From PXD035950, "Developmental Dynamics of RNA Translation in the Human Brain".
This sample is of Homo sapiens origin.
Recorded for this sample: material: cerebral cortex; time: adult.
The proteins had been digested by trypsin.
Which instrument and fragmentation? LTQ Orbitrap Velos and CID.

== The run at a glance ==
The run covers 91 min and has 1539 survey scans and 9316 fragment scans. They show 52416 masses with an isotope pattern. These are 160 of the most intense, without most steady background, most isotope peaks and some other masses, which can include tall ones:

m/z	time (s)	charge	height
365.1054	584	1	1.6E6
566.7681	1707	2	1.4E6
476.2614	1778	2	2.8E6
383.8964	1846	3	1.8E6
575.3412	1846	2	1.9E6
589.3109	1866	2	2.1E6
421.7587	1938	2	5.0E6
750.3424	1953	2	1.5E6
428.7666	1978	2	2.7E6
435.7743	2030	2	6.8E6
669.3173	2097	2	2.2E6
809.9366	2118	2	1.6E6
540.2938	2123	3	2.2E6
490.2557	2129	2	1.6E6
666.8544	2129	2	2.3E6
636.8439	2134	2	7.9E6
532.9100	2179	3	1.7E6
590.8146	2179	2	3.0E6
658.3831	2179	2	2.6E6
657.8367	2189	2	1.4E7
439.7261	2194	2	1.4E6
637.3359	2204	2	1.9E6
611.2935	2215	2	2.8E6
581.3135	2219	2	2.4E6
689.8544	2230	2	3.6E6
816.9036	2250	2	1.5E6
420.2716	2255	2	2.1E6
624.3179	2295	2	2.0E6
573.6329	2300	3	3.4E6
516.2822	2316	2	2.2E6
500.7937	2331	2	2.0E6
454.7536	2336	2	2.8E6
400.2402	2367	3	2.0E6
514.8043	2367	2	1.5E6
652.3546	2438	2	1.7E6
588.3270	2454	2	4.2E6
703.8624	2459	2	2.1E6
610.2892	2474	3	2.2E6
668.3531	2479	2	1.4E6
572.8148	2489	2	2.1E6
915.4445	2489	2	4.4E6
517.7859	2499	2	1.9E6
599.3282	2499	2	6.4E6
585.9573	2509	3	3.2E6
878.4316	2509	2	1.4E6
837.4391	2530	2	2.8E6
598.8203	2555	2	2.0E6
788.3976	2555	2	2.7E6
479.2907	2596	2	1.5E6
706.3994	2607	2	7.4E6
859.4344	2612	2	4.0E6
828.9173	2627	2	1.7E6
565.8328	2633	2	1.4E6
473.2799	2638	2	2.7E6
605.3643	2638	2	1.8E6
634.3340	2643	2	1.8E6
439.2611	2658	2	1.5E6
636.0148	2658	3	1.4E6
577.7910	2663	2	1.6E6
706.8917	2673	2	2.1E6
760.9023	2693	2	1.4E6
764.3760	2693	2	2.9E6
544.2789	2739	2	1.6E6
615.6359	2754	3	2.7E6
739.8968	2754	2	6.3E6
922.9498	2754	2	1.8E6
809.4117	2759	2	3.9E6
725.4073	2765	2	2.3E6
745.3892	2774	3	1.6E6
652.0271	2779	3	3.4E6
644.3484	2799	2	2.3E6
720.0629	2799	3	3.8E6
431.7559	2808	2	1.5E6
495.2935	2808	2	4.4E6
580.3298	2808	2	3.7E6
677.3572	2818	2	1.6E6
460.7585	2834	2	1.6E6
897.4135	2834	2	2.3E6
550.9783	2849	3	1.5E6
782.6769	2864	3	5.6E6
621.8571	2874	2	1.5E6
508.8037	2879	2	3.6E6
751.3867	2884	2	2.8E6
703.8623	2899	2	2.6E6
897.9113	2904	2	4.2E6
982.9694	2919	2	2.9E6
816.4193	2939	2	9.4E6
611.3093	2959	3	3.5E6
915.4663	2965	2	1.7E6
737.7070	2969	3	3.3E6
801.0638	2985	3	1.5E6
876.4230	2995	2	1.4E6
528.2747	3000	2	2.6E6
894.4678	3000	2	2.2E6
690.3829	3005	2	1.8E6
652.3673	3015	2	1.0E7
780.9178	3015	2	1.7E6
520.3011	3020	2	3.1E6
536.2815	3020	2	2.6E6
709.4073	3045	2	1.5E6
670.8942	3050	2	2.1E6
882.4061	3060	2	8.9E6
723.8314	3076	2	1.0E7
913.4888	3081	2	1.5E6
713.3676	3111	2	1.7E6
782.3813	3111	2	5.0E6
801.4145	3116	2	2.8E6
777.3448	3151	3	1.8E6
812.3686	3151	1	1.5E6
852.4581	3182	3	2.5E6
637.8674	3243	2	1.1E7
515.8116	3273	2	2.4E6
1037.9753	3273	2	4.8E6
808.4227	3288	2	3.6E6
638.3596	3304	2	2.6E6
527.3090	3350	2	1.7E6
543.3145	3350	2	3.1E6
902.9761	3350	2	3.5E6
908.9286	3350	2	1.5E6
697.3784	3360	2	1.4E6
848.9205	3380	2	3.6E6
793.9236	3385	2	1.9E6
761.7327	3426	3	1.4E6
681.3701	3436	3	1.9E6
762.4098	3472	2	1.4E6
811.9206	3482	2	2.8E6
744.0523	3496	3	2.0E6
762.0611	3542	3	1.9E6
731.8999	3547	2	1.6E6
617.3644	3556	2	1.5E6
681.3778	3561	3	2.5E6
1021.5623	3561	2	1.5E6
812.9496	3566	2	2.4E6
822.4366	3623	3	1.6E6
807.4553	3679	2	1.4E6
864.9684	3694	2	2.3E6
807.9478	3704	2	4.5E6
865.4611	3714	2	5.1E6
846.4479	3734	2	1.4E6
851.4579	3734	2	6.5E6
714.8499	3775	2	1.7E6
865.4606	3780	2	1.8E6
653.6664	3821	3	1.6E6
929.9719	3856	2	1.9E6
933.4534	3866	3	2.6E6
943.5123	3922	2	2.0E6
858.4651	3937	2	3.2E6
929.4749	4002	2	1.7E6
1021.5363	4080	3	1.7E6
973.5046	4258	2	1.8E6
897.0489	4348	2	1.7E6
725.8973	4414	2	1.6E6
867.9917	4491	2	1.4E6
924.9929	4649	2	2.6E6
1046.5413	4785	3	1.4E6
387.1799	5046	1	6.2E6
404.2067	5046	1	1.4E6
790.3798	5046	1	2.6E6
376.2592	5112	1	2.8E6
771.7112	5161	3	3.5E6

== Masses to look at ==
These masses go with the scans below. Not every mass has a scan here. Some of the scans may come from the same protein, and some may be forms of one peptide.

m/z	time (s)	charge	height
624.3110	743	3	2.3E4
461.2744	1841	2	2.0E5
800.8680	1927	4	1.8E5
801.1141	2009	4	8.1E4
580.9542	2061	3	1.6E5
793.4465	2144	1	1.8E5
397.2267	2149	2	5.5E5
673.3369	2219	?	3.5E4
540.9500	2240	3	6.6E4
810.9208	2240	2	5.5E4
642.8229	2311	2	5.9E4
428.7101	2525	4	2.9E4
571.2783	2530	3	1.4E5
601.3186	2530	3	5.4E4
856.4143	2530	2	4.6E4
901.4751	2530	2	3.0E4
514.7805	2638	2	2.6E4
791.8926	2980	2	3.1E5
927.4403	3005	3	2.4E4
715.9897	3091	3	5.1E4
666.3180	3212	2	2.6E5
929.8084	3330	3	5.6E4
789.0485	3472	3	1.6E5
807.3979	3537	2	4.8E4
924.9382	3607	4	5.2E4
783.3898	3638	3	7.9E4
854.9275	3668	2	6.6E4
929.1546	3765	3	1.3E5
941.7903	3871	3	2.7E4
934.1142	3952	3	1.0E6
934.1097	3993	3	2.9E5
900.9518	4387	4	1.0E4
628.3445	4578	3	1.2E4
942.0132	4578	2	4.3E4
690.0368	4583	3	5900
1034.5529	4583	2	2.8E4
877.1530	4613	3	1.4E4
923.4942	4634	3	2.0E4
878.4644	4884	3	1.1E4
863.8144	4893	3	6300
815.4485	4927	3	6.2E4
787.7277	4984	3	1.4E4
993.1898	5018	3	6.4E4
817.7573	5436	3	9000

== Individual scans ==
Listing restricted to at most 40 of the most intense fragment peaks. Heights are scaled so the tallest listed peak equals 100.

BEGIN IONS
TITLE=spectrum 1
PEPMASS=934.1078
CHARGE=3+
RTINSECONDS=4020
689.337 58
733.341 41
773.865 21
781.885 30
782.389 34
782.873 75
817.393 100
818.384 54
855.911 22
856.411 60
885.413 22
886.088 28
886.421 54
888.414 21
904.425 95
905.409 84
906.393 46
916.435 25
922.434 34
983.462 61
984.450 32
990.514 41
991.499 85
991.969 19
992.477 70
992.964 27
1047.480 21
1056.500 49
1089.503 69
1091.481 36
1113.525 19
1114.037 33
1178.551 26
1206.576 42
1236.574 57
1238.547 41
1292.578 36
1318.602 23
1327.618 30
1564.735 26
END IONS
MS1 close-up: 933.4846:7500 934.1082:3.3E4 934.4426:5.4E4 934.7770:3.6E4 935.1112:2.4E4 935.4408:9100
Peaks accounted for: 689.337 [y6] | 733.341 [b13++] | 773.865 [b14-H2O++] | 782.873 [b14++] | 817.393 [y8] | 856.411 [b15++] | 886.088 [y24+++] | 886.421 [y9-H2O] | 904.425 [y9] | 905.409 [y17++] | 983.462 [y18++] | 991.499 [b9] | 992.477 [b18++] | 1047.480 [b20-H2O++] | 1056.500 [b20++] | 1089.503 [y11] | 1113.525 [y20++] | 1206.576 [y22++] | 1236.574 [y12] | 1318.602 [b12] | 1327.618 [b25++] | 1564.735 [b14]
Peptide call: SGPFGQ[Deamidated]IFRPDN[Deamidated]FVFGQSGAGNNWAK
Reliability: fair
From: Tubulin beta-2A chain (TUBB2A, Q13885) (or a close relative), if the peptide is right

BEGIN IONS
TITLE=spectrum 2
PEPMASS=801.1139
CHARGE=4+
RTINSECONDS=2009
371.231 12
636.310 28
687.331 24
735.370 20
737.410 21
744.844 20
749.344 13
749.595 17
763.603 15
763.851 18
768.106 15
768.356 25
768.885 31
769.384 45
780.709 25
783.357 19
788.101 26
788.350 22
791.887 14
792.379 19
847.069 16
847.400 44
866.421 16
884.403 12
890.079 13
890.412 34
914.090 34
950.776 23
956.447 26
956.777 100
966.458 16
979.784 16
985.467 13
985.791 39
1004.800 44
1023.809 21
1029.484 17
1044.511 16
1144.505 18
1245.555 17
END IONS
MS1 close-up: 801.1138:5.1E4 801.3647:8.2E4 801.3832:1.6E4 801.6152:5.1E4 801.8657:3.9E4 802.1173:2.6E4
Peaks accounted for: nothing assigned
Peptide call: none found

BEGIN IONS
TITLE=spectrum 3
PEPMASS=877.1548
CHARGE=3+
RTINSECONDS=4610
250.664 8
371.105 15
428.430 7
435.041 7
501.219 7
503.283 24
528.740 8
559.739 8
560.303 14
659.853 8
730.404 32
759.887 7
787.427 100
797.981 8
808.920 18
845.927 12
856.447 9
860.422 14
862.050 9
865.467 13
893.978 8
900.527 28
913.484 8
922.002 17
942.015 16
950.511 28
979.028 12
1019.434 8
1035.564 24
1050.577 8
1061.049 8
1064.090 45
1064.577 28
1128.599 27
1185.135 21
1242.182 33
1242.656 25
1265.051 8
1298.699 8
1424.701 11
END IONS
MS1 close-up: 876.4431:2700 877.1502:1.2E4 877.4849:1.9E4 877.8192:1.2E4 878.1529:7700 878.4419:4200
Peaks accounted for: 503.283 [y4] | 560.303 [y5] | 730.404 [y7] | 787.427 [y8] | 808.920 [b16++] | 856.447 [b17-H2O++] | 865.467 [b17++] | 900.527 [y9] | 913.484 [b18-NH3++] | 922.002 [b18++] | 942.015 [b19-NH3++] | 950.511 [b19++] | 979.028 [b20++] | 1035.564 [b21++] | 1064.090 [b22++] | 1128.599 [b23++] | 1185.135 [b24++] | 1242.182 [b25++]
Peptide call: GKLIAVIGDEDTVTGFLLGGIGELNK
Reliability: good
From: V-type proton ATPase subunit F (ATP6V1F, Q16864)

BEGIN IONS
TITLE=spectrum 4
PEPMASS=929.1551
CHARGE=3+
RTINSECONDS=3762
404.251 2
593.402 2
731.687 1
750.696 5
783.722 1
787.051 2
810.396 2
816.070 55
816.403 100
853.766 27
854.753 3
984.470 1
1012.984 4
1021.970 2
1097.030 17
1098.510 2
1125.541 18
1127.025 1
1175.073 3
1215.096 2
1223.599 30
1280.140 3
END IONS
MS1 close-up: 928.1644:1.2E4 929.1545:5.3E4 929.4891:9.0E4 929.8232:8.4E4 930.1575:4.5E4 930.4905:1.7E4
Peaks accounted for: 404.251 [y4] | 593.402 [b6] | 816.070 [y23+++] | 816.403 [y23+++ M+1] | 853.766 [y24+++] | 984.470 [y17++] | 1012.984 [y18++] | 1097.030 [y20++] | 1125.541 [y21++] | 1175.073 [y22++] | 1215.096 [y23-NH3++] | 1223.599 [y23++] | 1280.140 [y24++]
Peptide call: LILPVGPAGGN[Deamidated]QMLEQYDKLQDGSIK
Reliability: speculative
Could also be: LILPVGPAGGNQMLEQYDKLQ[Deamidated]DGSIK (speculative); LILPVGPAGGNQ[Deamidated]MLEQYDKLQDGSIK (speculative); LILPVGPAGGNQMLEQ[Deamidated]YDKLQDGSIK (speculative)
Same sequence; the site is what is uncertain.
From: Protein-L-isoaspartate(D-aspartate) O-methyltransferase (PCMT1, P22061)

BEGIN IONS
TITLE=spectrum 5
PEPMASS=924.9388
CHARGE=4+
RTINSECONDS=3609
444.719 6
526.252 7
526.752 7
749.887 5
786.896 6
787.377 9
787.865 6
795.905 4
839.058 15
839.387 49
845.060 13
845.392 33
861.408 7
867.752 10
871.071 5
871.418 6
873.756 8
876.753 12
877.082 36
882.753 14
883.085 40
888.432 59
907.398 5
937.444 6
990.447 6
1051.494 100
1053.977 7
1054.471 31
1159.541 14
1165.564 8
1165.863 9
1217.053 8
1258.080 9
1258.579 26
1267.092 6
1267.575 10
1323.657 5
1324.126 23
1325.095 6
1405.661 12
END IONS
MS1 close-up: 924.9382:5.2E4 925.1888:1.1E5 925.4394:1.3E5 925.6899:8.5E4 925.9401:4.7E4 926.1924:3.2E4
Peaks accounted for: nothing assigned
Peptide call: unidentified

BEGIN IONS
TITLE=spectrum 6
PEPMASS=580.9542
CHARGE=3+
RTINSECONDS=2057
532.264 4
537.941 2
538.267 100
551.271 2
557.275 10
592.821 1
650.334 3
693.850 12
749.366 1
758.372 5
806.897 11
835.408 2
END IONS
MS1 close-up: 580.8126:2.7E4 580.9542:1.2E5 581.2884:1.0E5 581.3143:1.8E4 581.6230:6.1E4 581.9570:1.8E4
Peaks accounted for: 538.267 [y14+++] | 557.275 [y15+++] | 592.821 [y10++] | 650.334 [y11++] | 693.850 [y12++] | 749.366 [y13-H2O++] | 758.372 [y13++] | 806.897 [y14++] | 835.408 [y15++]
Peptide call: AGPESDAQYQ[Deamidated]FTGIKK
Reliability: tentative
Could also be: AGPESDAQ[Deamidated]YQFTGIKK (tentative)
Same sequence; the site is what is uncertain.
From: ATP synthase F(0) complex subunit k, mitochondrial (ATP5MK, Q96IX5)

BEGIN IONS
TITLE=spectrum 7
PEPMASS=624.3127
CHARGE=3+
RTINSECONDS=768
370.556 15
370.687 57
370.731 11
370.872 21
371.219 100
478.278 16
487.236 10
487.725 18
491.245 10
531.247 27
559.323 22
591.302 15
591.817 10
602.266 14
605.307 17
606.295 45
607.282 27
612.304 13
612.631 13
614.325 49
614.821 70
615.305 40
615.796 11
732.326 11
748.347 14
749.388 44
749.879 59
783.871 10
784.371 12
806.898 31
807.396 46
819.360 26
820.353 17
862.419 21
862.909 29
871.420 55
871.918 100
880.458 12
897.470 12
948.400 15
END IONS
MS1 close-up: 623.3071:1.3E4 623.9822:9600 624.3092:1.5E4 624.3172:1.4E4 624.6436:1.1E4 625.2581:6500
Peaks accounted for: 487.725 [y9++] | 491.245 [y5] | 748.347 [y7] | 749.879 [y14++] | 783.871 [b14++] | 784.371 [b14++ M+1] | 807.396 [y15++] | 862.909 [b16++] | 871.918 [y16++] | 880.458 [b8-NH3] | 897.470 [b8]
Peptide call: KEDLRPSAPQ[Deamidated]QEGEASK
Reliability: good
From: Gamma-synuclein (SNCG, O76070)

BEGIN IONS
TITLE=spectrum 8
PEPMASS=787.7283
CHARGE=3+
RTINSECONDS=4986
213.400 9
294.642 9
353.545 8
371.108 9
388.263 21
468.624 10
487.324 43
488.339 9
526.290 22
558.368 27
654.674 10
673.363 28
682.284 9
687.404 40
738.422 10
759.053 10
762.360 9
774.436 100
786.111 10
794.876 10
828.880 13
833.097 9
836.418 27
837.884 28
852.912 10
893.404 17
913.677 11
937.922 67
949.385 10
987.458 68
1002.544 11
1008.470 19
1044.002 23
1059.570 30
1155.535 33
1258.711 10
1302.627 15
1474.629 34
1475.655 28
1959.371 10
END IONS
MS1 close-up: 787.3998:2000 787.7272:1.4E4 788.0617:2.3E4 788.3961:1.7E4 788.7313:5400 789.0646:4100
Peaks accounted for: 388.263 [y3] | 487.324 [y4] | 526.290 [b5] | 558.368 [y5] | 673.363 [b6] | 687.404 [y6] | 774.436 [y7] | 836.418 [b7] | 1002.544 [y9] | 1008.470 [b9] | 1059.570 [y10] | 1155.535 [b10] | 1302.627 [b11] | 1474.629 [b13]
Peptide call: SPIDLFYGDFFGDISEAVIQK
Reliability: firm
From: Guanine deaminase (GDA, Q9Y2T3)

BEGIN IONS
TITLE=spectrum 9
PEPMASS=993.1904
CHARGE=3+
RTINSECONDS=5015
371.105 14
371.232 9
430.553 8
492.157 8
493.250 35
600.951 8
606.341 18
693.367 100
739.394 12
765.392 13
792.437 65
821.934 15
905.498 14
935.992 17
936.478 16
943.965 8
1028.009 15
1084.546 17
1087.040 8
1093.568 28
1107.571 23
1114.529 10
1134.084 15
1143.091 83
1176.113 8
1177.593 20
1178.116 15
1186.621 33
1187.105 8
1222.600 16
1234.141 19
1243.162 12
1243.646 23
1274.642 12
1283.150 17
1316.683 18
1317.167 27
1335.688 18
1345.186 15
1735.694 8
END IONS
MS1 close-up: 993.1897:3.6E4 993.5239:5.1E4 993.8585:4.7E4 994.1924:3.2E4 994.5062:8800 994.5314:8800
Peaks accounted for: 493.250 [y4] | 606.341 [y5] | 693.367 [y6] | 739.394 [b8] | 765.392 [b15++] | 792.437 [y7] | 821.934 [b16++] | 935.992 [b18++] | 1028.009 [b20-H2O++] | 1084.546 [b21-H2O++] | 1093.568 [b21++] | 1107.571 [y10] | 1134.084 [b22-H2O++] | 1143.091 [b22++] | 1177.593 [b23-H2O++] | 1178.116 [b23-NH3++] | 1186.621 [b23++] | 1222.600 [y11] | 1234.141 [b24-H2O++] | 1243.162 [b24++] | 1274.642 [y24-NH3++] | 1283.150 [y24++] | 1316.683 [b25++] | 1335.688 [y12] | 1345.186 [b26++]
Peptide call: LLADPTGAFGKETDLLLDDSLVSIFGNR
Reliability: good
From: Peroxiredoxin-5, mitochondrial (PRDX5, P30044)

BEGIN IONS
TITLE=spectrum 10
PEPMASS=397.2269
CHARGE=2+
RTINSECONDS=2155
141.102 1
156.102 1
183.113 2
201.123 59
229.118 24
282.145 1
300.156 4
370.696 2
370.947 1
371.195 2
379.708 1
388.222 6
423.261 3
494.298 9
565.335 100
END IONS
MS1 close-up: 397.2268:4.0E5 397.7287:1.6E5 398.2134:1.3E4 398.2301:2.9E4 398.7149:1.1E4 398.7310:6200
Peaks accounted for: 201.123 [a2] | 229.118 [b2] | 282.145 [b3-H2O] | 300.156 [b3] | 371.195 [b4] | 388.222 [prec-H2O++] | 423.261 [y3] | 494.298 [y4] | 565.335 [y5]
Peptide call: DIAAYIK
Reliability: good
From: Dynein light chain 2, cytoplasmic (DYNLL2, Q96FJ2)

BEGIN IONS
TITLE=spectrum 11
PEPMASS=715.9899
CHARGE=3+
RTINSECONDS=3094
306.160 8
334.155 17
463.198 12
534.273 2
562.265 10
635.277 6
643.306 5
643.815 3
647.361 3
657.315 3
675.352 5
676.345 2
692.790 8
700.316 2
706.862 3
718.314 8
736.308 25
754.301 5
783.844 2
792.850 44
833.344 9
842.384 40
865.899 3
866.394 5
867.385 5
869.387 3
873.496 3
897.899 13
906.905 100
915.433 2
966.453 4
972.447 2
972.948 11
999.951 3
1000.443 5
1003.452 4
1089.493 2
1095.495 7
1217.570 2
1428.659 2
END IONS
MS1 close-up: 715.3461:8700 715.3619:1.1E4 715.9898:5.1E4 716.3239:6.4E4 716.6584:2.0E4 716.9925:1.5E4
Peaks accounted for: 306.160 [a2] | 334.155 [b2] | 463.198 [b3] | 534.273 [a4] | 562.265 [b4] | 635.277 [y12++] | 657.315 [b11++] | 675.352 [b5] | 692.790 [y13++] | 700.316 [y7-H2O] | 718.314 [y7] | 736.308 [y14++] | 783.844 [y15-H2O++] | 792.850 [y15++] | 833.344 [y8] | 842.384 [b15++] | 897.899 [y17-H2O++] | 906.905 [y17++] | 999.951 [y18++] | 1003.452 [y10] | 1428.659 [b12]
Peptide call: FWEVISDEHGIDPTGSYHG
Reliability: firm
From: Tubulin beta-2A chain (TUBB2A, Q13885) (or a close relative)

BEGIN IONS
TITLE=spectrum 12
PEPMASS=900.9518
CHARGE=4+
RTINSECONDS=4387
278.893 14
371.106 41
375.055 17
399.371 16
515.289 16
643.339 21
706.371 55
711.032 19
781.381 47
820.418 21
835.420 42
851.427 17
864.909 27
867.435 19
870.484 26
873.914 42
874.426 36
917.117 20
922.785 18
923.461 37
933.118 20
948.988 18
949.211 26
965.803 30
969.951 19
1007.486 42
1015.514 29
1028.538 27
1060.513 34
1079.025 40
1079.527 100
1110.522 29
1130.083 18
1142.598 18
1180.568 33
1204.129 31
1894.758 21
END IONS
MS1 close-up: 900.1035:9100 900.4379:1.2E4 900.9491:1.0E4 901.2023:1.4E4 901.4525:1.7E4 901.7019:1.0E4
Peaks accounted for: 706.371 [y6] | 711.032 [b19+++] | 835.420 [y7] | 864.909 [b15-H2O++] | 873.914 [b15++] | 922.785 [b25+++] | 923.461 [b16++] | 965.803 [b26+++] | 1007.486 [y9] | 1015.514 [b18++] | 1060.513 [y10-H2O] | 1130.083 [b20++]
Peptide call: VKVEN[Deamidated]HYDFQDIASVVALTQTYATAEPFIDSK
Reliability: tentative
Could also be: VKVENHYDFQ[Deamidated]DIASVVALTQTYATAEPFIDSK (speculative)
Same sequence; the site is what is uncertain.
From: Synapsin-2 (SYN2, Q92777), if the peptide is right

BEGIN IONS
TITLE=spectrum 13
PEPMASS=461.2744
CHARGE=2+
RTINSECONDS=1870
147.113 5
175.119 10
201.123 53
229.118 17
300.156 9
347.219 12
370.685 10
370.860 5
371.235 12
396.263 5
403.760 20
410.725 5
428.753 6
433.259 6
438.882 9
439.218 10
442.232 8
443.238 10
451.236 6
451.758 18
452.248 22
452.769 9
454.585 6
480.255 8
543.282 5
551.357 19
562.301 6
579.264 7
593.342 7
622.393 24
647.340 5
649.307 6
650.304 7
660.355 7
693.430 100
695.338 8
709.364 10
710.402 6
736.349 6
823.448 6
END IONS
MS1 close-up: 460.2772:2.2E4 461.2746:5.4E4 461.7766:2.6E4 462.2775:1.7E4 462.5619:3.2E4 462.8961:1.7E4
Compared with scan 10, this peptide measures about 128.10 Da heavier. Shared peaks include scan 10's b2 and b3. Shifted by that mass: that scan's y3 to 551.357 (y4 here), y4 to 622.393 (y5 here), y5 to 693.430 (y6 here).
Peaks accounted for: 147.113 [y1] | 201.123 [a2] | 229.118 [b2] | 300.156 [b3] | 347.219 [y6++] | 403.760 [y7++] | 551.357 [y4] | 622.393 [y5] | 647.340 [b6] | 693.430 [y6]
Peptide call: DIAAYIKK
Reliability: firm
From: Dynein light chain 2, cytoplasmic (DYNLL2, Q96FJ2)

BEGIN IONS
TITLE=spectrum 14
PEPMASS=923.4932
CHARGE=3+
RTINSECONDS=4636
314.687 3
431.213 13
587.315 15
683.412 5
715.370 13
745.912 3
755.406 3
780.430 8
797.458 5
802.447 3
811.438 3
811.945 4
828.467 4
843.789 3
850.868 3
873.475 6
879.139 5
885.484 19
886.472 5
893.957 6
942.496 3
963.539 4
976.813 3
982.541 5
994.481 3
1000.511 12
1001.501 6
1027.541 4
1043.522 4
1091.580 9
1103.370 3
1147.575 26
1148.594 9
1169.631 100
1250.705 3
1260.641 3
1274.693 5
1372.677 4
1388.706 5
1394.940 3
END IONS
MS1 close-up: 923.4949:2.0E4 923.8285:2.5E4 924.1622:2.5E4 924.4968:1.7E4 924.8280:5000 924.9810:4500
Peaks accounted for: 431.213 [y4] | 587.315 [y5] | 683.412 [b7] | 715.370 [y6] | 745.912 [b16-H2O++] | 802.447 [b17-H2O++] | 811.438 [b17++] | 811.945 [b17++ M+1] | 828.467 [y7] | 885.484 [y8] | 893.957 [y17++] | 942.496 [b19++] | 982.541 [b10] | 1000.511 [y9] | 1027.541 [b21++] | 1043.522 [y20++] | 1091.580 [b22++] | 1147.575 [y10] | 1169.631 [b23++] | 1260.641 [y11] | 1274.693 [b25++] | 1388.706 [y13]
Peptide call: TGKPLSVELGPGIMGAIFDGIQRPLSD
Reliability: good
From: V-type proton ATPase catalytic subunit A (ATP6V1A, P38606)

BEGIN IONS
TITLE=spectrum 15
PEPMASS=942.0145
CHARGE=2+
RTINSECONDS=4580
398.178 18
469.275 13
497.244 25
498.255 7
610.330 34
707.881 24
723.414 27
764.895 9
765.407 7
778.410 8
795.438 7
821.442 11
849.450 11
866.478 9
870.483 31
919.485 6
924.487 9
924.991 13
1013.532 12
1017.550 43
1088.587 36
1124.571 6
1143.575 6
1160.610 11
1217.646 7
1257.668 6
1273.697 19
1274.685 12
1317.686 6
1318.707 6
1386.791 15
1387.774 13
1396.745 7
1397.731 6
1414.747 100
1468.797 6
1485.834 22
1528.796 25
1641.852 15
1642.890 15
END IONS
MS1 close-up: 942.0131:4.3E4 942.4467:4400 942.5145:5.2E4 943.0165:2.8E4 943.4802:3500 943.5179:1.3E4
Peaks accounted for: 398.178 [y3] | 469.275 [b4] | 497.244 [y4] | 610.330 [y5] | 707.881 [y12++] | 723.414 [y6] | 764.895 [y13++] | 778.410 [b7-NH3] | 795.438 [b7] | 821.442 [y14++] | 849.450 [b8-NH3] | 866.478 [b8] | 870.483 [y7] | 1013.532 [b9] | 1017.550 [y8] | 1088.587 [y9] | 1143.575 [b10-NH3] | 1160.610 [b10] | 1273.697 [b11] | 1317.686 [y11] | 1386.791 [b12] | 1396.745 [y12-H2O] | 1397.731 [y12-NH3] | 1414.747 [y12] | 1468.797 [b13-NH3] | 1485.834 [b13] | 1528.796 [y13] | 1641.852 [y14]
Peptide call: LQLNPTQAFFLLVNQH
Reliability: firm
From: Microtubule-associated protein 1 light chain 3 alpha (MAP1LC3A, Q9H492)

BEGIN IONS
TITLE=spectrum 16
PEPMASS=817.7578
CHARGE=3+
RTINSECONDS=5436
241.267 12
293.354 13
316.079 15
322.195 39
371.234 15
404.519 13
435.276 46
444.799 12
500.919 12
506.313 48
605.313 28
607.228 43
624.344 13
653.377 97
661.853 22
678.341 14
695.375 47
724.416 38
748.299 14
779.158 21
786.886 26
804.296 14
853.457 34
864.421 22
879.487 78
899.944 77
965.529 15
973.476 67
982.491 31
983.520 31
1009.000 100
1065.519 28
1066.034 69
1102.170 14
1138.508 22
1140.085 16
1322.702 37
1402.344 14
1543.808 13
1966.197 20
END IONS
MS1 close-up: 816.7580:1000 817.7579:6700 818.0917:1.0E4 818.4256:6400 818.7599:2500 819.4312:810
Peaks accounted for: 435.276 [y3] | 506.313 [y4] | 653.377 [y5] | 678.341 [b7-NH3] | 695.375 [b7] | 724.416 [y6] | 786.886 [y13++] | 853.457 [y7] | 879.487 [b9] | 982.491 [y8] | 983.520 [y17-H2O++] | 1322.702 [b13]
Peptide call: APDIANIAISNELFEEAFAIFR
Reliability: good
From: Clathrin heavy chain 1 (CLTC, Q00610)

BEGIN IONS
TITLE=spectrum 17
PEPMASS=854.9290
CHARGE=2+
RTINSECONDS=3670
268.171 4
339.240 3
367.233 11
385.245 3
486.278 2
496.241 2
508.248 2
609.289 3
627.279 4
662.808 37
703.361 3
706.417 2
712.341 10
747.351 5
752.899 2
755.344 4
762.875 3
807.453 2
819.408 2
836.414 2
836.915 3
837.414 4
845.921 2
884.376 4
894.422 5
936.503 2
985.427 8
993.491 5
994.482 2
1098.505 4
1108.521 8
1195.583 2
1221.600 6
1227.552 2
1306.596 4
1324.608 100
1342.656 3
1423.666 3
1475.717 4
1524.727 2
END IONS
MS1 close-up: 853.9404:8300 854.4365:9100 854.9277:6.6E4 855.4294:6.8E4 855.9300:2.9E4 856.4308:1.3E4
Peaks accounted for: 367.233 [b4-H2O] | 385.245 [b4] | 496.241 [y4] | 627.279 [y5] | 662.808 [y11++] | 706.417 [b7-H2O] | 712.341 [y12++] | 755.344 [y6] | 762.875 [y13++] | 807.453 [b8-H2O] | 819.408 [y14++] | 845.921 [prec-H2O++] | 884.376 [y7] | 936.503 [b9-H2O] | 985.427 [y8] | 1098.505 [y9] | 1227.552 [y10] | 1306.596 [y11-H2O] | 1324.608 [y11] | 1342.656 [b12-H2O] | 1423.666 [y12] | 1475.717 [b13] | 1524.727 [y13]
Peptide call: ALTVPELTQ[Deamidated]QMFDSK
Reliability: good
From: Tubulin beta-2A chain (TUBB2A, Q13885) (or a close relative)

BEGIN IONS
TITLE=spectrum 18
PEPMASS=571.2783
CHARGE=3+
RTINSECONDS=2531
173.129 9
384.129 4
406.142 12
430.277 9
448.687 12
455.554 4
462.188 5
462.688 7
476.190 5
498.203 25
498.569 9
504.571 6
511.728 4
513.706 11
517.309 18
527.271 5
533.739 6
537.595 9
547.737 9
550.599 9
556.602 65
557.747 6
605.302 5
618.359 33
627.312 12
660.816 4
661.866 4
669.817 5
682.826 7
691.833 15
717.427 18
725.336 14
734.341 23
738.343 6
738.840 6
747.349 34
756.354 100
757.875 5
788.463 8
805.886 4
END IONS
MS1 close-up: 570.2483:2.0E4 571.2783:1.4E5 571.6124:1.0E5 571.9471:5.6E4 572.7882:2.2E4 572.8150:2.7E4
Peaks accounted for: 173.129 [a2] | 430.277 [y4] | 504.571 [y14+++] | 517.309 [y5] | 537.595 [y15+++] | 618.359 [y6] | 627.312 [y12++] | 682.826 [y13-H2O++] | 691.833 [y13++] | 717.427 [y7] | 747.349 [y14-H2O++] | 756.354 [y14++] | 788.463 [y8] | 805.886 [y15++]
Peptide call: TVEEAENIAVTSGVVR and a calcium ion in place of two protons (+37.947 Da), position not fixed by the fragments
Reliability: good
From: Gamma-synuclein (SNCG, O76070)

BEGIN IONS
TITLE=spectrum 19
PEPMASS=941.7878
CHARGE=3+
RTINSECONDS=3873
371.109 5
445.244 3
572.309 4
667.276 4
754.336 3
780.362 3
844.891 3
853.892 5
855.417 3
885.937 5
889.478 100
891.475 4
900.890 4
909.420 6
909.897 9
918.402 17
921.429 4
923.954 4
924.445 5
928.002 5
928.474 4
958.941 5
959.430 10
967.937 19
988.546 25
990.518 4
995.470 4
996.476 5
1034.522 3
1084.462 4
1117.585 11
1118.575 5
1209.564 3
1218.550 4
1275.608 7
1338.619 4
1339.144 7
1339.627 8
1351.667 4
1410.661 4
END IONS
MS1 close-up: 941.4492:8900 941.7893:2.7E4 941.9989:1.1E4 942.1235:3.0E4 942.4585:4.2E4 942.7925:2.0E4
Peaks accounted for: 445.244 [y7++] | 572.309 [b5] | 667.276 [internal-PYYNE] | 780.362 [b13++] | 844.891 [b14-H2O++] | 853.892 [b14++] | 889.478 [y7] | 909.420 [b15-H2O++] | 909.897 [b15-NH3++] | 918.402 [b15++] | 958.941 [b16-H2O++] | 959.430 [b16-NH3++] | 967.937 [b16++] | 988.546 [y8] | 995.470 [b8] | 996.476 [y16++] | 1117.585 [y9] | 1209.564 [b20-H2O++] | 1218.550 [b20++] | 1339.144 [b22++] | 1339.627 [y22-NH3++] | 1351.667 [y11]
Peptide call: KN[Deamidated]TLNPYYNESFSFEVPFEQIQK
Reliability: tentative
Could also be: KNTLN[Deamidated]PYYNESFSFEVPFEQIQK (tentative)
Same sequence; the site is what is uncertain.
From: Synaptotagmin-1 (SYT1, P21579)

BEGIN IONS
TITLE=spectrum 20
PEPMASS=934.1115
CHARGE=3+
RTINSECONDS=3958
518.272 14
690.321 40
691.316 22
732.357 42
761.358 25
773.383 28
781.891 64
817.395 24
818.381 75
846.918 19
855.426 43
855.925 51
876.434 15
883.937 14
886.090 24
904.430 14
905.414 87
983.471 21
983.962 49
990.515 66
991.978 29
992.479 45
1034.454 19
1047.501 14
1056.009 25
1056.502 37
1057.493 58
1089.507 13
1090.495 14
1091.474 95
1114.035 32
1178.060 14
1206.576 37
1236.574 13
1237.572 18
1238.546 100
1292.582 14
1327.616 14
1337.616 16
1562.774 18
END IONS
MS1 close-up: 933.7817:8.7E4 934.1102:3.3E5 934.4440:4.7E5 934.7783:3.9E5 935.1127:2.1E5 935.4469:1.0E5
Peaks accounted for: 518.272 [y4] | 690.321 [y6] | 732.357 [b13++] | 761.358 [y7] | 773.383 [b14-NH3++] | 781.891 [b14++] | 817.395 [b8-NH3] | 818.381 [y8] | 846.918 [b15-NH3++] | 855.426 [b15++] | 855.925 [b15++ M+1] | 883.937 [b16++] | 886.090 [y24+++] | 905.414 [y9] | 983.471 [b18-NH3++] | 983.962 [y18++] | 990.515 [b9] | 991.978 [b18++] | 992.479 [b18++ M+1] | 1034.454 [y10] | 1047.501 [b20-NH3++] | 1056.009 [b20++] | 1056.502 [b20++ M+1] | 1057.493 [y19++] | 1091.474 [y11] | 1114.035 [y20++] | 1178.060 [y21++] | 1206.576 [y22++] | 1238.546 [y12] | 1327.616 [b25++] | 1337.616 [y13] | 1562.774 [b14]
Peptide call: SGPFGQIFRPDNFVFGQ[Deamidated]SGAGN[Deamidated]NWAK
Reliability: good
Could also be: SGPFGQIFRPDNFVFGQ[Deamidated]SGAGNN[Deamidated]WAK (speculative)
Same sequence; the site is what is uncertain.
From: Tubulin beta-2A chain (TUBB2A, Q13885) (or a close relative)

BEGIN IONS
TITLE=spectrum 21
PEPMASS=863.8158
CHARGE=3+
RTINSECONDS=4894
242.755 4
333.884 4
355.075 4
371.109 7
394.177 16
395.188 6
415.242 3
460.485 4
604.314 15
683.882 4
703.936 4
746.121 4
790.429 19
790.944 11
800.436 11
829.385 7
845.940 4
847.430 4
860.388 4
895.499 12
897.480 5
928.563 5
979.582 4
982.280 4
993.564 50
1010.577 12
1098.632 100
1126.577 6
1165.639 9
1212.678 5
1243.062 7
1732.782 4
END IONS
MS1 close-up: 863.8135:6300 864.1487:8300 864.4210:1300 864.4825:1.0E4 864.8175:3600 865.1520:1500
Peaks accounted for: 394.177 [y3] | 604.314 [y5] | 683.882 [b13++] | 790.429 [b15++] | 800.436 [y7] | 895.499 [b17++] | 993.564 [b19++] | 1010.577 [y9] | 1098.632 [b21++] | 1212.678 [b23++]
Peptide call: KYAHLVDVGQVGVNVPIPVPLPMF
Reliability: good
From: Methylmalonate-semialdehyde/malonate-semialdehyde dehydrogenase [acylating], mitochondrial (ALDH6A1, Q02252)

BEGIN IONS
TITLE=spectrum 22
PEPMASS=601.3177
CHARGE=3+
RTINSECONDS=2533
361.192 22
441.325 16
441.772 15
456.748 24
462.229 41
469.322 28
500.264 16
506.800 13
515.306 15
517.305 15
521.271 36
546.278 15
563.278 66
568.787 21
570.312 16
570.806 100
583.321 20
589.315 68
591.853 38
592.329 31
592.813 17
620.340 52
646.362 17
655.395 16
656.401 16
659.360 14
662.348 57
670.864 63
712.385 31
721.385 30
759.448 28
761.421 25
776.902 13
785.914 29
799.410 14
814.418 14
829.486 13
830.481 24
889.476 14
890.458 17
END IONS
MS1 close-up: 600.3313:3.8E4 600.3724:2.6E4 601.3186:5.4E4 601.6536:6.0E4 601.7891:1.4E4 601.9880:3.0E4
Peaks accounted for: 456.748 [b9++] | 462.229 [y4] | 521.271 [b10++] | 563.278 [y5] | 570.806 [b11++] | 620.340 [b12++] | 662.348 [y6] | 670.864 [b13++] | 712.385 [b14-H2O++] | 721.385 [b14++] | 761.421 [y7] | 776.902 [b15-H2O++] | 785.914 [b15++] | 799.410 [b8] | 814.418 [b16++] | 890.458 [y8]
Peptide call: NRPSSGSLIQ[Deamidated]VVTTEGR
Reliability: good
From: Dihydropteridine reductase (QDPR, P09417)

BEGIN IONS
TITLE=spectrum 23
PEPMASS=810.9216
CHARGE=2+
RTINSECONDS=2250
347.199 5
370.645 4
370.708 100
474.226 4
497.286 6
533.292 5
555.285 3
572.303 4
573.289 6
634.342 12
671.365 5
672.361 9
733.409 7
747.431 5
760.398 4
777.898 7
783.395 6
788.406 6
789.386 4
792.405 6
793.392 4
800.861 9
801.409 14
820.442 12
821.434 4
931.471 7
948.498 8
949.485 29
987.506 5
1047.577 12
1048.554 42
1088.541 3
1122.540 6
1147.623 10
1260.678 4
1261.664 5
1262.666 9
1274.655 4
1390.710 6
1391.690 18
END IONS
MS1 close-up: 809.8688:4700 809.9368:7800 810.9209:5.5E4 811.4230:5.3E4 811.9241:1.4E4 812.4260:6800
Peaks accounted for: 347.199 [y3] | 474.226 [b4] | 533.292 [y5] | 555.285 [b5-H2O] | 573.289 [b5] | 634.342 [y6] | 672.361 [b6] | 733.409 [y7] | 760.398 [y14++] | 783.395 [b7-H2O] | 801.409 [b7] | 820.442 [y8] | 931.471 [y9-H2O] | 949.485 [y9] | 987.506 [b9] | 1048.554 [y10] | 1088.541 [b10] | 1147.623 [y11] | 1262.666 [y12] | 1274.655 [b12] | 1391.690 [y13]
Peptide call: TKEN[Deamidated]VVQ[Deamidated]SVTSVAEK
Reliability: good
From: Gamma-synuclein (SNCG, O76070)

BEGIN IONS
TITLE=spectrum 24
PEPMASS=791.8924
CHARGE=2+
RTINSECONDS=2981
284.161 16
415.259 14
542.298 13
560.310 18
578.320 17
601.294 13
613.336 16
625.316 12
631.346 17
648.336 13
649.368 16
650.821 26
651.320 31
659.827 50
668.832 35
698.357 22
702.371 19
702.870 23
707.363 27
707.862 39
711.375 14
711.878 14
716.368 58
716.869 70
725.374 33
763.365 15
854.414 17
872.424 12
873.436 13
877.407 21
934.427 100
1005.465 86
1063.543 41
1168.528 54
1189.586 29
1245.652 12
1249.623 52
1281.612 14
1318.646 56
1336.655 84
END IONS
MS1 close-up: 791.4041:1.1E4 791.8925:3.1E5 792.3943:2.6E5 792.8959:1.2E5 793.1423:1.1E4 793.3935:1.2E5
Peaks accounted for: 284.161 [b3-H2O] | 415.259 [b4] | 560.310 [b5-H2O] | 578.320 [b5] | 625.316 [b11++] | 631.346 [b6-H2O] | 648.336 [y5] | 659.827 [b12-H2O++] | 668.832 [b12++] | 716.368 [b13-H2O++] | 716.869 [b13-H2O++ M+1] | 725.374 [b13++] | 763.365 [y6] | 877.407 [y7] | 934.427 [y8] | 1005.465 [y9] | 1063.543 [b10] | 1168.528 [y10] | 1249.623 [b11] | 1281.612 [y11] | 1318.646 [b12-H2O] | 1336.655 [b12]
Peptide call: STILYAGNDKWSID
Reliability: firm
From: Opioid-binding protein/cell adhesion molecule (OPCML, Q14982)

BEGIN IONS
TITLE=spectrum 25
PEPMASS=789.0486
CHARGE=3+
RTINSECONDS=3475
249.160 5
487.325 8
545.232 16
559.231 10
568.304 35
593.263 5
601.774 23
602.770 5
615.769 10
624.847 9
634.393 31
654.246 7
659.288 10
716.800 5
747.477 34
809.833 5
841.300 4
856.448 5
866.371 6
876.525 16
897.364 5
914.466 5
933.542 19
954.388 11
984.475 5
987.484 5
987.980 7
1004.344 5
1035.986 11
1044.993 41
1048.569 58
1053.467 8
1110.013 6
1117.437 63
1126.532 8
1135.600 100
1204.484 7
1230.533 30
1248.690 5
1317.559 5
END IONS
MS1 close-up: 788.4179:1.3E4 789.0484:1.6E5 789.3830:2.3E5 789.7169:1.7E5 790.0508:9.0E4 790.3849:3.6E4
Peaks accounted for: 249.160 [a2] | 487.325 [y4] | 559.231 [b9++] | 568.304 [y10++] | 615.769 [b10++] | 624.847 [y11++] | 634.393 [y5] | 654.246 [b5] | 659.288 [b11++] | 716.800 [b12++] | 747.477 [y6] | 809.833 [b14++] | 856.448 [y15++] | 866.371 [b15++] | 876.525 [y7] | 897.364 [b7] | 933.542 [y8] | 954.388 [b8] | 987.484 [y17++] | 987.980 [y17++ M+1] | 1035.986 [y18-H2O++] | 1044.993 [y18++] | 1048.569 [y9] | 1053.467 [b18++] | 1110.013 [b19++] | 1126.532 [y19++] | 1135.600 [y10] | 1230.533 [b10] | 1248.690 [y11] | 1317.559 [b11]
Peptide call: IYDM[Oxidation]DKDGYISN[Deamidated]GELFQVLK
Reliability: firm
From: Calcineurin subunit B type 1 (PPP3R1, P63098) (or a close relative)

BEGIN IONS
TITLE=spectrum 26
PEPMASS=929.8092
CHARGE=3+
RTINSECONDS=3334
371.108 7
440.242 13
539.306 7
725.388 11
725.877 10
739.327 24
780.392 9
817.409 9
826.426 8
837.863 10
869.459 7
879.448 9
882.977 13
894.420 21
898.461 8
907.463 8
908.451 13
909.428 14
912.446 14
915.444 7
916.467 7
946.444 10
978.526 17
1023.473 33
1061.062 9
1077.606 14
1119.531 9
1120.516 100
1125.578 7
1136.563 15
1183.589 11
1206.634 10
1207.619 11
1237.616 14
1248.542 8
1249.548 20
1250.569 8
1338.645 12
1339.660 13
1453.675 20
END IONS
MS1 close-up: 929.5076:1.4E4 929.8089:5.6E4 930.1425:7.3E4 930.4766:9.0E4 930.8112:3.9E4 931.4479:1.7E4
Peaks accounted for: 539.306 [b9++] | 725.388 [b12++] | 780.392 [y6] | 826.426 [b14++] | 879.448 [b7] | 882.977 [b15++] | 909.428 [y7] | 978.526 [b8] | 1023.473 [y8] | 1061.062 [b18++] | 1077.606 [b9] | 1119.531 [y9-NH3] | 1125.578 [b19++] | 1136.563 [y9] | 1206.634 [b10] | 1237.616 [y10] | 1338.645 [y11] | 1339.660 [y11 M+1] | 1453.675 [y12]
Peptide call: NRHPNFLVVEKDTTINEIEDTFR
Reliability: firm
From: V-type proton ATPase subunit F (ATP6V1F, Q16864)

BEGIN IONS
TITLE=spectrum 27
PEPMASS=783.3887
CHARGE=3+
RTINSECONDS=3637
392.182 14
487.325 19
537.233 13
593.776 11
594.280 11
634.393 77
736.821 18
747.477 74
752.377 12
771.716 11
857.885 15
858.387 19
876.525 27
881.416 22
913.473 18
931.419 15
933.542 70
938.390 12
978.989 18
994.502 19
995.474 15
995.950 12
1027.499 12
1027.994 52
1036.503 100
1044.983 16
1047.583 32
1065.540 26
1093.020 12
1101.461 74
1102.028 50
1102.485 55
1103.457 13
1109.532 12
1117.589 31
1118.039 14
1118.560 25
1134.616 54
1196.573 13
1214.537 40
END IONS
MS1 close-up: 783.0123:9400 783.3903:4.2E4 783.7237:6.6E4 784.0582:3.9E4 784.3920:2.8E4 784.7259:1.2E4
Against scan 25, this peptide measures about 16.98 Da lighter. Shared peaks include that scan's y4, y5, y6, y7 and y8. Shifted by that mass, divided by the ion's charge: scan 25's b15++ to 857.885, b18++ to 1044.983, y17++ to 978.989, y18++ to 1036.503, y19++ to 1118.039.
Peaks accounted for: 392.182 [b3] | 487.325 [y4] | 634.393 [y5] | 736.821 [b13++] | 747.477 [y6] | 857.885 [b15++] | 858.387 [b15++ M+1] | 876.525 [y7] | 913.473 [y16++] | 931.419 [b16++] | 933.542 [y8] | 938.390 [b8] | 978.989 [y17++] | 1027.499 [y18-H2O++] | 1027.994 [y18-NH3++] | 1036.503 [y18++] | 1044.983 [b18++] | 1047.583 [y9] | 1093.020 [b19-NH3++] | 1101.461 [b9] | 1109.532 [y19-NH3++] | 1117.589 [y10-NH3] | 1118.039 [y19++] | 1134.616 [y10] | 1214.537 [b10]
Peptide call: IYDMDKDGYISNGELFQVLK
Reliability: firm
From: Calcineurin subunit B type 1 (PPP3R1, P63098) (or a close relative)

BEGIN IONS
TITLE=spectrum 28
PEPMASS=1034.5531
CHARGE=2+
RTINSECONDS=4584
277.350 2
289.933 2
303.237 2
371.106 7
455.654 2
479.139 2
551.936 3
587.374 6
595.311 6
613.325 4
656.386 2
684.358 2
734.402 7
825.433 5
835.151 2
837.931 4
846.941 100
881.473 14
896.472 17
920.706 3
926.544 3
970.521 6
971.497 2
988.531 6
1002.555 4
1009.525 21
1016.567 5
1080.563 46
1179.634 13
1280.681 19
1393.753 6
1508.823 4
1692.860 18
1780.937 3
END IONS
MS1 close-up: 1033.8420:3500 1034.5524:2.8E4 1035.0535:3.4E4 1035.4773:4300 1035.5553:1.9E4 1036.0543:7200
Peaks accounted for: 587.374 [y4] | 734.402 [y5] | 837.931 [y14-H2O++] | 846.941 [y14++] | 881.473 [y6] | 896.472 [y15++] | 970.521 [b9-H2O] | 988.531 [b9] | 1002.555 [prec-CH4SO++] | 1009.525 [y7] | 1016.567 [y8-CH4SO] | 1080.563 [y8] | 1179.634 [y9] | 1280.681 [y10] | 1393.753 [y11] | 1692.860 [y14]
Peptide call: YLVPSDITVAQFM[Oxidation]WIIR
Reliability: firm
From: Gamma-aminobutyric acid receptor-associated protein-like 2 (GABARAPL2, P60520)

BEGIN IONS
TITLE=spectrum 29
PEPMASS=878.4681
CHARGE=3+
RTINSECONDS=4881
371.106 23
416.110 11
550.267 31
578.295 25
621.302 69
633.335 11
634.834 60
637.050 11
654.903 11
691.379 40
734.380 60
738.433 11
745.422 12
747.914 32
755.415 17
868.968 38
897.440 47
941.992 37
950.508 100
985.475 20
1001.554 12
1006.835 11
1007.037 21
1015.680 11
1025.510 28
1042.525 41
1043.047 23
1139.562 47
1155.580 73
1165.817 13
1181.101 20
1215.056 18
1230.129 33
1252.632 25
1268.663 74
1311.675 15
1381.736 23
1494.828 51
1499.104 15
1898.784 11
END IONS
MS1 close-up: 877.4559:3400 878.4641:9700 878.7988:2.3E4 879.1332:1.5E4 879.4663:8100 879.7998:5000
Peaks accounted for: 550.267 [y4] | 578.295 [b10++] | 621.302 [y5] | 634.834 [b11++] | 691.379 [b12++] | 734.380 [y6] | 747.914 [b13++] | 868.968 [b15++] | 897.440 [y7] | 941.992 [b16-NH3++] | 950.508 [b16++] | 985.475 [b8] | 1007.037 [b17++] | 1025.510 [y8] | 1139.562 [y9] | 1155.580 [b10] | 1230.129 [b21++] | 1252.632 [y10] | 1268.663 [b11] | 1381.736 [b12] | 1494.828 [b13]
Peptide call: [Gln->pyro-Glu]-QFLNRDDIGIILINQYIAEM[Oxidation]VR
Reliability: firm
From: V-type proton ATPase subunit F (ATP6V1F, Q16864)

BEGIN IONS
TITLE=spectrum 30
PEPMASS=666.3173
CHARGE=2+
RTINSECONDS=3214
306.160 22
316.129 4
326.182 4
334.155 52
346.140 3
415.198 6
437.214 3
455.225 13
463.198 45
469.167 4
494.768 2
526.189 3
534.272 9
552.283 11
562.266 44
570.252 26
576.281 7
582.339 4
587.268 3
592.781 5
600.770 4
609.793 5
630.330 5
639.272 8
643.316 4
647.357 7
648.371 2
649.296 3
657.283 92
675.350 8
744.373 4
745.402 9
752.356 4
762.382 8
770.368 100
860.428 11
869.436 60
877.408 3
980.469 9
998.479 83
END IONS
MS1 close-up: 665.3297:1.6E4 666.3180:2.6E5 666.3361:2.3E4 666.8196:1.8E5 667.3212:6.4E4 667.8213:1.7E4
Relative to scan 11, the neutral mass is about 814.33 Da lighter. The peaks in common include that scan's b2, b3, b4 and b5. Moved by the same mass, divided by the ion's charge: that scan's y18++ to 592.781 (y10++ here).
Peaks accounted for: 306.160 [a2] | 316.129 [internal-WE] | 326.182 [y3] | 334.155 [b2] | 415.198 [internal-WEV] | 437.214 [y4-H2O] | 455.225 [y4] | 463.198 [b3] | 469.167 [internal-SDEH] | 534.272 [a4] | 562.266 [b4] | 570.252 [y5] | 592.781 [y10++] | 600.770 [b10++] | 639.272 [y6-H2O] | 647.357 [a5] | 657.283 [y6] | 675.350 [b5] | 744.373 [b6-H2O] | 752.356 [y7-H2O] | 762.382 [b6] | 770.368 [y7] | 869.436 [y8] | 877.408 [b7] | 980.469 [y9-H2O] | 998.479 [y9]
Peptide call: FWEVISDEHGI
Reliability: firm
From: Tubulin beta-2A chain (TUBB2A, Q13885) (or a close relative)

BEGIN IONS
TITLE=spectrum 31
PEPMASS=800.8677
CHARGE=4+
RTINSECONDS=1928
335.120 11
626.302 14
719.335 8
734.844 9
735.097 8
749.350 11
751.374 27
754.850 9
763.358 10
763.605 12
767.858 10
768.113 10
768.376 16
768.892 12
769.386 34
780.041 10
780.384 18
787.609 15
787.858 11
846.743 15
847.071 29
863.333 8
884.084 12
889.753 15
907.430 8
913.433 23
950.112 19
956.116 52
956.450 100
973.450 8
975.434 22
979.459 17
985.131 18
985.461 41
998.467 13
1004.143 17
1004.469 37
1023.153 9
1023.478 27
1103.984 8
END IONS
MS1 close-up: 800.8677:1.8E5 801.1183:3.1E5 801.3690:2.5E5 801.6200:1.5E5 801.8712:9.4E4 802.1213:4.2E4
Peaks accounted for: 335.120 [y4] | 626.302 [b11++] | 719.335 [b13++] | 751.374 [b7-H2O] | 754.850 [b14++] | 769.386 [b7] | 780.041 [b21+++] | 846.743 [b23+++] | 847.071 [b23+++ M+1] | 863.333 [y9] | 889.753 [b24+++] | 913.433 [b25+++] | 956.116 [b26+++] | 956.450 [b26+++ M+1] | 975.434 [y19++] | 985.131 [b27+++] | 985.461 [b27+++ M+1] | 1004.143 [b28+++] | 1004.469 [b28+++ M+1] | 1023.153 [b29+++] | 1103.984 [y21++]
Peptide call: EDLRPSAPQQEGEASKEKEEVAEEAQSGGD
Reliability: good
From: Gamma-synuclein (SNCG, O76070)

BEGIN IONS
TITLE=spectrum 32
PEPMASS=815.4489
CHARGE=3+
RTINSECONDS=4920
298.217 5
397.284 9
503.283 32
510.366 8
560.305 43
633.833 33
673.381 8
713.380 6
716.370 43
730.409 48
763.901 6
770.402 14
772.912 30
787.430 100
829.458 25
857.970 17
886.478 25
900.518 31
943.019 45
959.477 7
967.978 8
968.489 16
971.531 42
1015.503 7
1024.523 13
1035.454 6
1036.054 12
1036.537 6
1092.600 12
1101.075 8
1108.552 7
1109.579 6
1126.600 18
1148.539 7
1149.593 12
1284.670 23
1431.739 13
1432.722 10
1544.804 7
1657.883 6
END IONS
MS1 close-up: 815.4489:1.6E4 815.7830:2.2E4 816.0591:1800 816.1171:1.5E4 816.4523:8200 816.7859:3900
Against scan 3, this peptide measures about 185.12 Da lighter. Recurring here: that scan's y4, y5, y7, y8 and y9.
Peaks accounted for: 298.217 [b3] | 397.284 [b4] | 503.283 [y4] | 510.366 [b5] | 560.305 [y5] | 673.381 [y6] | 713.380 [y7-NH3] | 730.409 [y7] | 770.402 [y8-NH3] | 787.430 [y8] | 900.518 [y9] | 959.477 [y19-NH3++] | 967.978 [y19++] | 1024.523 [y20++] | 1101.075 [y22-NH3++] | 1109.579 [y22++] | 1126.600 [b11] | 1284.670 [b13] | 1431.739 [b14] | 1544.804 [b15] | 1657.883 [b16]
Peptide call: LIAVIGDEDTVTGFLLGGIGELNK
Reliability: firm
From: V-type proton ATPase subunit F (ATP6V1F, Q16864)

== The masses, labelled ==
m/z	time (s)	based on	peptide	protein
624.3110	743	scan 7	KEDLRPSAPQ[Deamidated]QEGEASK	SNCG
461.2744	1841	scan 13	DIAAYIKK	DYNLL2
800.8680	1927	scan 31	EDLRPSAPQQEGEASKEKEEVAEEAQSGGD	SNCG
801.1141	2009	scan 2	no label	-
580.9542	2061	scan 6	AGPESDAQYQ[Deamidated]FTGIKK (site uncertain)	ATP5MK
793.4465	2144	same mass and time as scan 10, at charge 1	DIAAYIK	DYNLL2
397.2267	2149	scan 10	DIAAYIK	DYNLL2
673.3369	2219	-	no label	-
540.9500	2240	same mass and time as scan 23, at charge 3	TKEN[Deamidated]VVQ[Deamidated]SVTSVAEK	SNCG
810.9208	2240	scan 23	TKEN[Deamidated]VVQ[Deamidated]SVTSVAEK	SNCG
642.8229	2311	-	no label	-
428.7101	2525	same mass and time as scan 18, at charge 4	TVEEAENIAVTSGVVR and a calcium ion in place of two protons (+37.947 Da), position not fixed by the fragments	SNCG
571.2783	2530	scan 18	TVEEAENIAVTSGVVR with a calcium ion in place of two protons (+37.947 Da) (unlocalised)	SNCG
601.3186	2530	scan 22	NRPSSGSLIQ[Deamidated]VVTTEGR	QDPR
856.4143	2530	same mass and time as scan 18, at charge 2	TVEEAENIAVTSGVVR plus a calcium ion in place of two protons (+37.947 Da), site not determined	SNCG
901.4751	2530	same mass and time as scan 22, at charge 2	NRPSSGSLIQ[Deamidated]VVTTEGR	QDPR
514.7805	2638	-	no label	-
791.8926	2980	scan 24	STILYAGNDKWSID	OPCML
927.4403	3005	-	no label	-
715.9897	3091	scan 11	FWEVISDEHGIDPTGSYHG	TUBB2A (or a close relative)
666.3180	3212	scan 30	FWEVISDEHGI	TUBB2A (or a close relative)
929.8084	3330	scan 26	NRHPNFLVVEKDTTINEIEDTFR	ATP6V1F
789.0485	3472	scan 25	IYDM[Oxidation]DKDGYISN[Deamidated]GELFQVLK	PPP3R1 (or a close relative)
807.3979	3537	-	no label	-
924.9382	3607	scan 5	no label	-
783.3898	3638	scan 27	IYDMDKDGYISNGELFQVLK	PPP3R1 (or a close relative)
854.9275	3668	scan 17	ALTVPELTQ[Deamidated]QMFDSK	TUBB2A (or a close relative)
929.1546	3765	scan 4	LILPVGPAGGN[Deamidated]QMLEQYDKLQDGSIK (site uncertain)	PCMT1
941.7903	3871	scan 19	KN[Deamidated]TLNPYYNESFSFEVPFEQIQK (site uncertain)	SYT1
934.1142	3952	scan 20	SGPFGQIFRPDNFVFGQ[Deamidated]SGAGN[Deamidated]NWAK (site uncertain)	TUBB2A (or a close relative)
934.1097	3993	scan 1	SGPFGQ[Deamidated]IFRPDN[Deamidated]FVFGQSGAGNNWAK (uncertain)	TUBB2A (or a close relative), if the peptide is right
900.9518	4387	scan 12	VKVEN[Deamidated]HYDFQDIASVVALTQTYATAEPFIDSK (only a guess)	SYN2, if the peptide is right
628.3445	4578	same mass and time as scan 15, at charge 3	LQLNPTQAFFLLVNQH	MAP1LC3A
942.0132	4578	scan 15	LQLNPTQAFFLLVNQH	MAP1LC3A
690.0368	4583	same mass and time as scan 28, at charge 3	YLVPSDITVAQFM[Oxidation]WIIR	GABARAPL2
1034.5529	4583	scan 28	YLVPSDITVAQFM[Oxidation]WIIR	GABARAPL2
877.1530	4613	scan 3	GKLIAVIGDEDTVTGFLLGGIGELNK	ATP6V1F
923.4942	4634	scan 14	TGKPLSVELGPGIMGAIFDGIQRPLSD	ATP6V1A
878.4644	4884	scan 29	[Gln->pyro-Glu]-QFLNRDDIGIILINQYIAEM[Oxidation]VR	ATP6V1F
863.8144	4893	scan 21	KYAHLVDVGQVGVNVPIPVPLPMF	ALDH6A1
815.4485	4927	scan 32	LIAVIGDEDTVTGFLLGGIGELNK	ATP6V1F
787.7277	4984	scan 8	SPIDLFYGDFFGDISEAVIQK	GDA
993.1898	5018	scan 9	LLADPTGAFGKETDLLLDDSLVSIFGNR	PRDX5
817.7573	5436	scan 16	APDIANIAISNELFEEAFAIFR	CLTC

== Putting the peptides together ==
- Scans 3, 26, 29 and 32: 4 peptides of V-type proton ATPase subunit F (ATP6V1F, Q16864). These scans cover residues 5-75 of its 119 residues.
- Scans 7, 18, 23 and 31: 4 peptides of Gamma-synuclein (SNCG, O76070). These scans cover residues 44-58 and 81-127 of its 127 residues.
- Scans 10 and 13: 2 peptides of Dynein light chain 2, cytoplasmic (DYNLL2, Q96FJ2). These scans cover residues 37-44 of its 89 residues.
- Scans 11, 17, 20 and 30: 4 peptides of Tubulin beta-2A chain (TUBB2A, Q13885). These scans cover residues 20-38, 78-103 and 283-297 of its 445 residues. Each could also come from a close relative. Scan 1 may belong here too.